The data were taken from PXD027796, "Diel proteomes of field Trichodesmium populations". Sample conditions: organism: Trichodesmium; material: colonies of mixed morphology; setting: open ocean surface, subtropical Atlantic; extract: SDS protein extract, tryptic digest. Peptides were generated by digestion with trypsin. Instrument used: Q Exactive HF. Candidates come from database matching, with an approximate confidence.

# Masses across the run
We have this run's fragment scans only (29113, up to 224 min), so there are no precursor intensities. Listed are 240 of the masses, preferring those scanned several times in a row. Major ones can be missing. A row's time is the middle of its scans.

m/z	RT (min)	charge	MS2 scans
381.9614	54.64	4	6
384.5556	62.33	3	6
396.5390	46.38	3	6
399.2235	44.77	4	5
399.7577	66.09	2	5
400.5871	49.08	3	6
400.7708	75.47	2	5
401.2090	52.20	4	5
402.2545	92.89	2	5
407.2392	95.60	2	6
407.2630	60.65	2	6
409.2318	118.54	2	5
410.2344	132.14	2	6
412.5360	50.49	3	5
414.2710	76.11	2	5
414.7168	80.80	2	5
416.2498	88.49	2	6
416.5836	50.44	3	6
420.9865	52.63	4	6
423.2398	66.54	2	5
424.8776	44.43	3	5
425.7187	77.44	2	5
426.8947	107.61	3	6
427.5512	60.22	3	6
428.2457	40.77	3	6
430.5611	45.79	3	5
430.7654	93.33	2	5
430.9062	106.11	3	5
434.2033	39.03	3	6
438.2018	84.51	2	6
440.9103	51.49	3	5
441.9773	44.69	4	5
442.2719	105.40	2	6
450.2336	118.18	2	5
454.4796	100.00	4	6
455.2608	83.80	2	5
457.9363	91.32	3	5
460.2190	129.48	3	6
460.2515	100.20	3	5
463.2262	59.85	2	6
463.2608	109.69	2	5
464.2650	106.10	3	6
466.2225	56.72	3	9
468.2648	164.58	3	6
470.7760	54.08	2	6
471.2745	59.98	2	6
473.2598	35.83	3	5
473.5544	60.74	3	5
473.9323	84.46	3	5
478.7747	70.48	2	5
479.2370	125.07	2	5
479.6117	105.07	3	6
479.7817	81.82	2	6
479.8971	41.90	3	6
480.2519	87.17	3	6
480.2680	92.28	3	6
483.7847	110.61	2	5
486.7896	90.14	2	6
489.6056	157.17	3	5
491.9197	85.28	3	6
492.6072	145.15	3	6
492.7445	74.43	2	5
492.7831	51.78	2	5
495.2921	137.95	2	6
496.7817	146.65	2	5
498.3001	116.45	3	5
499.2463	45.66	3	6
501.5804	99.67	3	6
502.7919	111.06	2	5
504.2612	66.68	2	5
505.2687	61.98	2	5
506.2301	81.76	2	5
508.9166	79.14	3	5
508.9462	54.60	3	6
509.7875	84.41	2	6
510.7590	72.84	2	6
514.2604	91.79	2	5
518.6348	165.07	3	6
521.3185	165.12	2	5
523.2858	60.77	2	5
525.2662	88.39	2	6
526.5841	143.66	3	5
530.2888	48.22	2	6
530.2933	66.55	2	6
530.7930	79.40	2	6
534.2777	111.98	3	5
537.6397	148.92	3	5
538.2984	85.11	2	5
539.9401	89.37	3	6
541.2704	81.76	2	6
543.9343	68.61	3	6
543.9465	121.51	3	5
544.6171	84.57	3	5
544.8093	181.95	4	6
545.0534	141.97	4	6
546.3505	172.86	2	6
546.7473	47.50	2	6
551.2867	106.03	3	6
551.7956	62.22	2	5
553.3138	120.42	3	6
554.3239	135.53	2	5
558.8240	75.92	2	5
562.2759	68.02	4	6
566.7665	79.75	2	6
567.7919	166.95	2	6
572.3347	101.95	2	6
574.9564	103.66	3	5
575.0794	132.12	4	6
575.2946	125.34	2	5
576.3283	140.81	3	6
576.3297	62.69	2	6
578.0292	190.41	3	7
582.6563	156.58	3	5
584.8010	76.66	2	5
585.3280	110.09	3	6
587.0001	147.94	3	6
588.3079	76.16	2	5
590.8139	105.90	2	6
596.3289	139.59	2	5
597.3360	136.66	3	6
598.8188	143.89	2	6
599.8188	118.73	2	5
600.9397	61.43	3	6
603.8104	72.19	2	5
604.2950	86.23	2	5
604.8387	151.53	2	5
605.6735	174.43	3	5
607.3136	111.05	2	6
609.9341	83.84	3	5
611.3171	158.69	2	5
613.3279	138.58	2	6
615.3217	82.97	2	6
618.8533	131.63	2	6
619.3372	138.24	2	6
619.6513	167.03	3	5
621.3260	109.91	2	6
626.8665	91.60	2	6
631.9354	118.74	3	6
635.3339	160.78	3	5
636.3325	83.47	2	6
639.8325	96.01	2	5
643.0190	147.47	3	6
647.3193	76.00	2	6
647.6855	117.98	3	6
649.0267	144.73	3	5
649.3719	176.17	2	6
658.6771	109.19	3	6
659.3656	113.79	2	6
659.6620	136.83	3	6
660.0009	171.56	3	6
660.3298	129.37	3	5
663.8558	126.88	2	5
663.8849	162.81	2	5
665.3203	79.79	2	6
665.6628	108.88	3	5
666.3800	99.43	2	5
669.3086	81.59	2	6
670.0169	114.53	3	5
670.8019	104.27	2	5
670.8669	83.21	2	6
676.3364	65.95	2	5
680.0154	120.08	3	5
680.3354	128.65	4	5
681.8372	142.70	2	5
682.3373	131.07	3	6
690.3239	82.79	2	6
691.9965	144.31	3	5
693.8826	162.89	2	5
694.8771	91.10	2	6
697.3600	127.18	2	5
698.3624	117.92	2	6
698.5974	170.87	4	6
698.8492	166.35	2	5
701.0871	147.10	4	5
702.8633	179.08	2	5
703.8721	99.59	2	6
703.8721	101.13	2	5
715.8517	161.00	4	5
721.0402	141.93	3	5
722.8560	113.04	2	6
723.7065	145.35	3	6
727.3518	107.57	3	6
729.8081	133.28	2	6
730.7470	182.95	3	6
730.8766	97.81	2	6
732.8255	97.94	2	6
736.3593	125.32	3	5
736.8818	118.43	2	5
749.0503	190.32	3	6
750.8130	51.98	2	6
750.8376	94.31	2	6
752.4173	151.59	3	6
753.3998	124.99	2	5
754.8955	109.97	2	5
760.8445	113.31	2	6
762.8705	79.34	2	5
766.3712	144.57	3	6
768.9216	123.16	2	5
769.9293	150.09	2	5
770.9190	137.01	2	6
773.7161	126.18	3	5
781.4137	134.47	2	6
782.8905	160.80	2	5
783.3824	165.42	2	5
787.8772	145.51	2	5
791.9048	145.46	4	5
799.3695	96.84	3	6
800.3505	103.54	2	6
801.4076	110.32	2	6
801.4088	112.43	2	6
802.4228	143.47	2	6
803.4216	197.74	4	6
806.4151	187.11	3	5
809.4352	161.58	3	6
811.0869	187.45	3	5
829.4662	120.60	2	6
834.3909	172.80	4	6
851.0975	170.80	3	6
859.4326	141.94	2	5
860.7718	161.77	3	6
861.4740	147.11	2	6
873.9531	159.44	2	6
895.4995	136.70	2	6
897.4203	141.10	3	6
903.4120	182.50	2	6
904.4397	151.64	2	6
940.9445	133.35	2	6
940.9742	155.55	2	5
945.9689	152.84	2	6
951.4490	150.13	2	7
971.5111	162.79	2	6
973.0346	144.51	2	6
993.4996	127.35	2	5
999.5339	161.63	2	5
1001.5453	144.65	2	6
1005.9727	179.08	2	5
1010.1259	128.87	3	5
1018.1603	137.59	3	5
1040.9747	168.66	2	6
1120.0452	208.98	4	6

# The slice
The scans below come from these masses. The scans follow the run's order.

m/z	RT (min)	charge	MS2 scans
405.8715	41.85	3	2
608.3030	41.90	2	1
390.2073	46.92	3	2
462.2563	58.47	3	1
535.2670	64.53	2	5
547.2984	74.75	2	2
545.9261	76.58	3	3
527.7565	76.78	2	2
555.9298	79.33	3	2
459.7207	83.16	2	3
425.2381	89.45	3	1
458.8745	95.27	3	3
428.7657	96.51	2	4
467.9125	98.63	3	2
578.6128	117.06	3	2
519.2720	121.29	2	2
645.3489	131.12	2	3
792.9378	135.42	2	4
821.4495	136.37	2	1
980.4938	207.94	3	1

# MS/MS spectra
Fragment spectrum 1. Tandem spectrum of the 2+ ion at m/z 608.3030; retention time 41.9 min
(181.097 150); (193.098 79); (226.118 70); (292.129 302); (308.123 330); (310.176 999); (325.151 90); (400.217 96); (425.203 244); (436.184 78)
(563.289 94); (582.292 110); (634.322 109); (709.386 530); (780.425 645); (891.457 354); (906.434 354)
Marked peaks:
- 310.176: y2
- 425.203: y3
- 709.386: y6
- 780.425: y7
- 308.123: b3
- 436.184: b4
- 906.434: b9
- 891.457: y8-NH3
- 292.129: int(YQ)
- 400.217: int(GVKD)
Proposed sequence: SGYQAGVKDYK, high

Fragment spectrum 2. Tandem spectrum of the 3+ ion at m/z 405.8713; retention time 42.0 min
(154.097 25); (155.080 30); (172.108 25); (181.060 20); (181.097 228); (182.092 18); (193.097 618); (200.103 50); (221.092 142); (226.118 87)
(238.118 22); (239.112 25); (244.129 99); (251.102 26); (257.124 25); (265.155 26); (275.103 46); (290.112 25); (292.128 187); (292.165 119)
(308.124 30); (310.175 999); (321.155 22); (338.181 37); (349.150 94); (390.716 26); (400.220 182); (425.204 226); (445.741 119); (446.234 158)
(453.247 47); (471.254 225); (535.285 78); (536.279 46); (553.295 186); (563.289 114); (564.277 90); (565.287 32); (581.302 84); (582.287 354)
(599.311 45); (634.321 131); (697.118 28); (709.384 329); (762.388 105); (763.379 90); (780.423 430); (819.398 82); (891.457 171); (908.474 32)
The same neutral mass as scan 1, at another charge and at about the same time. The peaks in common include scan 1's b3, y2, y3, y6 and y7.
Marked peaks:
- 310.175: y2
- 425.204: y3
- 553.295: y4
- 709.384: y6
- 780.423: y7
- 390.716: y7²⁺
- 908.474: y8
- 536.279: y9²⁺
- 308.124: b3
- 292.165: y2-H2O
- 535.285: y4-H2O
- 891.457: y8-NH3
- 445.741: y8-H2O²⁺
- 446.234: y8-NH3²⁺
- 290.112: b3-H2O
- 172.108: int(QA-CO)
- 193.097: int(GY-CO)
- 200.103: int(QA)
- 221.092: int(GY)
- 244.129: int(KD)
- 257.124: int(QAG)
- 292.128: int(YQ)
- 349.150: int(GYQ)
- 400.220: int(GVKD)
Proposed sequence: SGYQAGVKDYK, high

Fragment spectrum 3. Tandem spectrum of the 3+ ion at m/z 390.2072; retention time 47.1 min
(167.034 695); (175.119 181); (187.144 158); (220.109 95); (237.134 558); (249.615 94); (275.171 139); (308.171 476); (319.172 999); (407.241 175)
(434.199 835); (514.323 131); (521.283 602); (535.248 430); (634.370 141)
Marked peaks:
- 175.119: y1
- 319.172: y3
- 434.199: y4
- 535.248: y5
- 237.134: b2
- 308.171: b3
- 407.241: b4
- 521.283: b5
- 634.370: b6
Proposed sequence: VHAVNITDGSR, high

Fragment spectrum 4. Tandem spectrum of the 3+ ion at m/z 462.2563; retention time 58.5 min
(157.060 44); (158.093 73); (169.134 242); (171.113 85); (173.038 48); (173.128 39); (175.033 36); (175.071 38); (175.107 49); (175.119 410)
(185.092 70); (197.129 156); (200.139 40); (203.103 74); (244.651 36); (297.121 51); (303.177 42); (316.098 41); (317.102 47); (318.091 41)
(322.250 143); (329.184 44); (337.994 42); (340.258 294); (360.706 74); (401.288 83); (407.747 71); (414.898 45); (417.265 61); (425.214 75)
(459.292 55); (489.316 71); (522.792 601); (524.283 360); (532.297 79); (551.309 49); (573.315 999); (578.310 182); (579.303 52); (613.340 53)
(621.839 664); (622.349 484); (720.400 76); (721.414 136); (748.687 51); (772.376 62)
Marked peaks: none
Proposed sequence: unidentified

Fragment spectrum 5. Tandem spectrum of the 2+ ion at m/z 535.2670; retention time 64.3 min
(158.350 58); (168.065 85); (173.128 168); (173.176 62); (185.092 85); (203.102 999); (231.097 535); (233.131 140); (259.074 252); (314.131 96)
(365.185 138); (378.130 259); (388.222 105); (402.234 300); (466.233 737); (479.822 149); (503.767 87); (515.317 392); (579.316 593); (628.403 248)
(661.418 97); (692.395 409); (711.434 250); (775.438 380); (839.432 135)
Marked peaks:
- 365.185: y3
- 466.233: y4
- 579.316: y5
- 692.395: y6
- 839.432: y7
- 231.097: b2
- 378.130: b3
- 402.234: y4-CH4SO
- 515.317: y5-CH4SO
- 628.403: y6-CH4SO
- 775.438: y7-CH4SO
- 314.131: b3-CH4SO
- 203.102: a2
Proposed sequence: TEM(ox)LLTM(ox)AK, high

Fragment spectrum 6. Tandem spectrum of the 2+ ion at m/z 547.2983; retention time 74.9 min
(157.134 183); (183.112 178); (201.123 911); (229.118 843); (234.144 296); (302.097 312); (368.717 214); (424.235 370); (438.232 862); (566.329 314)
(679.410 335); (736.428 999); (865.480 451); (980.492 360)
Marked peaks:
- 234.144: y2
- 438.232: y4
- 566.329: y5
- 679.410: y6
- 736.428: y7
- 368.717: y7²⁺
- 865.480: y8
- 980.492: y9
- 229.118: b2
- 424.235: y8-H2O²⁺
- 201.123: a2
- 302.097: int(DEG)
Proposed sequence: LDEGIKGFSK, high

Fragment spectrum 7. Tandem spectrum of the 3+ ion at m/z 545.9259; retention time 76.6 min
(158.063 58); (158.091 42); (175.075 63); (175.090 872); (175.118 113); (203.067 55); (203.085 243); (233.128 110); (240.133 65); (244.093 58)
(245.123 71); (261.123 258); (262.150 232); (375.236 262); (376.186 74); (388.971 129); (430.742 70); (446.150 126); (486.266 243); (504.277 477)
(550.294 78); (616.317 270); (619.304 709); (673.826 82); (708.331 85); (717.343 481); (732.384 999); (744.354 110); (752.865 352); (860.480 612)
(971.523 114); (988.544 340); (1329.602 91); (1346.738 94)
Marked peaks:
- 175.118: y1
- 262.150: y2
- 375.236: y3
- 504.277: y4
- 619.304: y5
- 732.384: y6
- 860.480: y7
- 430.742: y7²⁺
- 988.544: y8
- 616.317: y10²⁺
- 673.826: y11²⁺
- 717.343: y12²⁺
- 752.865: y13²⁺
- 203.085: b2
- 158.091: y1-NH3
- 245.123: y2-NH3
- 486.266: y4-H2O
- 971.523: y8-NH3
- 550.294: y9-H2O²⁺
- 708.331: y12-H2O²⁺
- 744.354: y13-NH3²⁺
- 175.090: a2
- 203.067: int(SD)
- 244.093: int(NE)
- 446.150: int(SDNE)
Proposed sequence: MASDNEQKLDELSR, high

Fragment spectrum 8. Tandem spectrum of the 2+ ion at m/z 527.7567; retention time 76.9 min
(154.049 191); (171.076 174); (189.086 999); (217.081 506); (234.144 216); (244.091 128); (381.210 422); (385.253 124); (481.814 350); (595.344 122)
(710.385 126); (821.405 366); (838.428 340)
Marked peaks:
- 234.144: y2
- 381.210: y3
- 595.344: y5
- 838.428: y7
- 217.081: b2
- 821.405: y7-NH3
- 189.086: a2
- 244.091: int(QD)
Proposed sequence: SEQDTIFSK, fairly high

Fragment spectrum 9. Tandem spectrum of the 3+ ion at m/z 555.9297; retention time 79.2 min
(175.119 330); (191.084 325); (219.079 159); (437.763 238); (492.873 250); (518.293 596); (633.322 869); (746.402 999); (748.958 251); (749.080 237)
Marked peaks:
- 175.119: y1
- 518.293: y4
- 633.322: y5
- 746.402: y6
- 219.079: b2
- 191.084: a2
Proposed sequence: M(ox)ASDNEQKLDE(me)LSR, very low

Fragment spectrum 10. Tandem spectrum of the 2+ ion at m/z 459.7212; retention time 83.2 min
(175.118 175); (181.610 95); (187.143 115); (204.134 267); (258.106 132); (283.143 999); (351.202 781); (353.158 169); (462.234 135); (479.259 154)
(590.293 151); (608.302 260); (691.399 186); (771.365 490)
Marked peaks:
- 204.134: y2
- 351.202: y3
- 479.259: y4
- 608.302: y5
- 771.365: y6
- 462.234: y4-NH3
- 590.293: y5-H2O
- 283.143: a2
- 258.106: int(EQ)
Proposed sequence: FYEQFGK, fairly high

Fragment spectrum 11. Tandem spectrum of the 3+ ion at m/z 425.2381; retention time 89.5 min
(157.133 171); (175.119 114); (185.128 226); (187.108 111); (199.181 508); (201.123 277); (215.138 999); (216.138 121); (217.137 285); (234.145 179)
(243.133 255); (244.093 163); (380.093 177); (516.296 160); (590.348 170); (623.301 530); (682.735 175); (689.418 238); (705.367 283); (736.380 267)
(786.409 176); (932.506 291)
Marked peaks: none
Proposed sequence: no peptide assigned

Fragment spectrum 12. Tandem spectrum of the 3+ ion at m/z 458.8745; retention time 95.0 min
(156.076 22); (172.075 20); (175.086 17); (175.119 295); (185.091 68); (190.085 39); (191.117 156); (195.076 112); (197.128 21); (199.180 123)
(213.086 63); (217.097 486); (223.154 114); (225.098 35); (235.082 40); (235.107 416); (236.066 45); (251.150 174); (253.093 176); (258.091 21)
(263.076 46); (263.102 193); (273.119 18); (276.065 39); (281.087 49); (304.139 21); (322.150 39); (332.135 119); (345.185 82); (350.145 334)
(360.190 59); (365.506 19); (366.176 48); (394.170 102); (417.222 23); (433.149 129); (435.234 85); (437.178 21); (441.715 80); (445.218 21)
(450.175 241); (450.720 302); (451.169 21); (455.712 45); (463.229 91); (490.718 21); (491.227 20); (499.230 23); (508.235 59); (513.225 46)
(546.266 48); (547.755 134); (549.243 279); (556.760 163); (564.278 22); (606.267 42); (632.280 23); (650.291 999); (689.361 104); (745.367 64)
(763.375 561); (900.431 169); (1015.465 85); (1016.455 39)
Marked peaks: none
Proposed sequence: not identified

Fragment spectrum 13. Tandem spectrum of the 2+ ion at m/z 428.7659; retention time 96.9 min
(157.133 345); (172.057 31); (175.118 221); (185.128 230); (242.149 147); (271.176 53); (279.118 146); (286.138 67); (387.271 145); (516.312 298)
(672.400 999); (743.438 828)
Marked peaks:
- 175.118: y1
- 387.271: y3
- 516.312: y4
- 672.400: y6
- 743.438: y7
- 185.128: b2
- 242.149: b3
- 271.176: y2-NH3
- 157.133: a2
- 286.138: int(GVE)
Proposed sequence: IAGVEVLR, fairly high

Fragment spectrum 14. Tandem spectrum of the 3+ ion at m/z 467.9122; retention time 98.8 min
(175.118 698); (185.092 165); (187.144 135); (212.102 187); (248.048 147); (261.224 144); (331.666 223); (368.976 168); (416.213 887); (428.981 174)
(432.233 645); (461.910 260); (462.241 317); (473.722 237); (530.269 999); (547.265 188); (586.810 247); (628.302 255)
Marked peaks:
- 175.118: y1
- 432.233: y3
- 547.265: y4
- 416.213: y6²⁺
- 473.722: y7²⁺
- 530.269: y8²⁺
- 586.810: y9²⁺
- 212.102: b2-H2O
- 461.910: precursor-H2O³⁺
- 462.241: precursor-H2O³⁺ isotope
Proposed sequence: QTILDRQDAWR, high

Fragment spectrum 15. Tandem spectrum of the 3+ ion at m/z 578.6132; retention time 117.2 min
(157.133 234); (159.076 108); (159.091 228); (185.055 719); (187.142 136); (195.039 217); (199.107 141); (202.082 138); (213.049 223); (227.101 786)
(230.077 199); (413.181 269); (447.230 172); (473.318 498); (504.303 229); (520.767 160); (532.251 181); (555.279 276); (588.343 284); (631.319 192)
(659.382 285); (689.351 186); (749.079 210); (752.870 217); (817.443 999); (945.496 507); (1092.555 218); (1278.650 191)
Marked peaks:
- 473.318: y4
- 588.343: y5
- 659.382: y6
- 817.443: y8
- 945.496: y9
- 1092.555: y10
- 1278.650: y11
- 752.870: y13²⁺
- 230.077: b2
- 631.319: y11-NH3²⁺
- 213.049: b2-NH3
- 202.082: a2
- 159.076: int(GT)
- 199.107: int(PE-CO)
- 227.101: int(PE)
- 413.181: int(PEW)
- 159.091: W immonium
Proposed sequence: DNPEWFQGTADAVRK, high

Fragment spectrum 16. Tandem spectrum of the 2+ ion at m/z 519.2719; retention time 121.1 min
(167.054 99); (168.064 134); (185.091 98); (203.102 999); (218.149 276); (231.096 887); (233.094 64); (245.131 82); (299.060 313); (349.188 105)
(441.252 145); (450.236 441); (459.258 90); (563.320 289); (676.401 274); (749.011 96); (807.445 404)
Marked peaks:
- 218.149: y2
- 349.188: y3
- 450.236: y4
- 563.320: y5
- 676.401: y6
- 807.445: y7
- 231.096: b2
- 203.102: a2
- 233.094: int(TM)
- 245.131: int(ML)
- 459.258: int(MLLT)
Proposed sequence: TEMLLTMAK, high

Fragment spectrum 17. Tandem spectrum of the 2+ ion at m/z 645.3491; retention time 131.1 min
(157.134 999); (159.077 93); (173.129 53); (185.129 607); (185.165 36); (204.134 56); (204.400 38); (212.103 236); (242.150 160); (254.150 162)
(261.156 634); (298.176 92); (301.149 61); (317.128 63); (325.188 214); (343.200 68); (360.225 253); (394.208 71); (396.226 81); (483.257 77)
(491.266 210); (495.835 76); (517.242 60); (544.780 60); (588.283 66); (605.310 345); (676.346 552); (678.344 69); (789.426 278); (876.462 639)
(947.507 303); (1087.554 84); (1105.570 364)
Marked peaks:
- 204.134: y2
- 261.156: y3
- 360.225: y4
- 491.266: y5
- 605.310: y6
- 676.346: y7
- 789.426: y8
- 876.462: y9
- 947.507: y10
- 1105.570: y12
- 185.129: b2
- 242.150: b3
- 343.200: b4
- 588.283: y6-NH3
- 1087.554: y12-H2O
- 544.780: y12-NH3²⁺
- 325.188: b4-H2O
- 396.226: b5-H2O
- 483.257: b6-H2O
- 157.134: a2
- 159.077: int(GT)
- 317.128: int(ANM)
Proposed sequence: ALGTASLANMVGGK, high

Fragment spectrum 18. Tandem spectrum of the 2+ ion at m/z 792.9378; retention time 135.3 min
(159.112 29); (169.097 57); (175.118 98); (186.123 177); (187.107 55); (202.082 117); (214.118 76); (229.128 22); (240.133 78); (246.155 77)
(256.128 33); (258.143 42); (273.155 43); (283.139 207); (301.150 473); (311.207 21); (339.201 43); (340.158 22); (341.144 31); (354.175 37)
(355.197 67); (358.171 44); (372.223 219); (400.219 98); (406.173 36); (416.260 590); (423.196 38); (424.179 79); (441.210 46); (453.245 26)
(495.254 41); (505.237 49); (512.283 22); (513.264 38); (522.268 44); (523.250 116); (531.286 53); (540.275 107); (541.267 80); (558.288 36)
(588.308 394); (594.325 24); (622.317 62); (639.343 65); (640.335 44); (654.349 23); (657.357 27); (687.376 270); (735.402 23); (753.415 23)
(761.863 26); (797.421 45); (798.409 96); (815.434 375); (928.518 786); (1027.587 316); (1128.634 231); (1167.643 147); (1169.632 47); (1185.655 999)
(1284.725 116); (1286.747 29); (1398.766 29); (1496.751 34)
Marked peaks:
- 175.118: y1
- 246.155: y2
- 416.260: y4
- 531.286: y5
- 588.308: y6
- 687.376: y7
- 815.434: y8
- 928.518: y9
- 1027.587: y10
- 1128.634: y11
- 1185.655: y12
- 1284.725: y13
- 1398.766: y14
- 187.107: b2
- 301.150: b3
- 400.219: b4
- 558.288: b6
- 657.357: b7
- 229.128: y2-NH3
- 797.421: y8-H2O
- 798.409: y8-NH3
- 1167.643: y12-H2O
- 169.097: b2-H2O
- 283.139: b3-H2O
- 540.275: b6-H2O
- 639.343: b7-H2O
- 753.415: b8-NH3
- 159.112: a2
- 273.155: a3
- 372.223: a4
- 186.123: int(NV-CO)
- 202.082: int(SN)
- 214.118: int(NV)
- 240.133: int(VGT-H2O)
- 258.143: int(VGT)
- 358.171: int(SNVG)
Proposed sequence: VSNVGTVLQVGDGIAR, high

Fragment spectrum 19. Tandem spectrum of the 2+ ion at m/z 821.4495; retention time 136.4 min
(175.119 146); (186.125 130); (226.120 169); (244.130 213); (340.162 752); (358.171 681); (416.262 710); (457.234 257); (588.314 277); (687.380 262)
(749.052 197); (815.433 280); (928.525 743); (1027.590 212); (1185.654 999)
Relative to scan 18, this peptide measures about 57.02 Da heavier. The peaks in common include that scan's y1, y4, y6, y7, y8, y9, y10 and y12. Moved by the same mass: that scan's b2 to 244.130, b3 to 358.171, b4 to 457.234.
Marked peaks:
- 175.119: y1
- 416.262: y4
- 588.314: y6
- 687.380: y7
- 815.433: y8
- 928.525: y9
- 1027.590: y10
- 1185.654: y12
- 244.130: b2
- 358.171: b3
- 457.234: b4
- 226.120: b2-H2O
- 340.162: b3-H2O
Proposed sequence: (cam)-VSNVGTVLQVGDGIAR, medium

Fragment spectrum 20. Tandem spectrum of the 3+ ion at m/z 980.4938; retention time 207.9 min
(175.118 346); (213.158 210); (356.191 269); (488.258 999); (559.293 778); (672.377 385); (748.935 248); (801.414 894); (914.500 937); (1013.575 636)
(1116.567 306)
Marked peaks:
- 175.118: y1
- 488.258: y5
- 559.293: y6
- 672.377: y7
- 801.414: y8
- 914.500: y9
- 356.191: b5
Proposed sequence: VGAGAPVYMAAVM(ox)EYLAAEILELAGNAAR picked at isotope +2, low; or VGAGAPVYM(ox)AAVMEYLAAEILELAGNAAR picked at isotope +2, low
Too few site-determining ions to place the modification firmly.

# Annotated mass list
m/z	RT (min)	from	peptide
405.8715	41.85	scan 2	SGYQAGVKDYK
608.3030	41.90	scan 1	SGYQAGVKDYK
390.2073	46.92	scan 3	VHAVNITDGSR
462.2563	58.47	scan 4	unlabelled
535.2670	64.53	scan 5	TEM(ox)LLTM(ox)AK
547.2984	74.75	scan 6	LDEGIKGFSK
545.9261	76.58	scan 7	MASDNEQKLDELSR
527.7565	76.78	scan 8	SEQDTIFSK
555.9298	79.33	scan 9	M(ox)ASDNEQKLDE(me)LSR (only a guess)
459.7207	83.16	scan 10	FYEQFGK
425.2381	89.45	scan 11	unlabelled
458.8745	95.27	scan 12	unlabelled
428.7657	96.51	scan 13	IAGVEVLR
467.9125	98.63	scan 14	QTILDRQDAWR
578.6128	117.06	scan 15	DNPEWFQGTADAVRK
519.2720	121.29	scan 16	TEMLLTMAK
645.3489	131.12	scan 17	ALGTASLANMVGGK
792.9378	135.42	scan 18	VSNVGTVLQVGDGIAR
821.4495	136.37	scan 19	(cam)-VSNVGTVLQVGDGIAR (uncertain)
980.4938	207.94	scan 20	VGAGAPVYMAAVM(ox)EYLAAEILELAGNAAR picked at isotope +2 (site uncertain)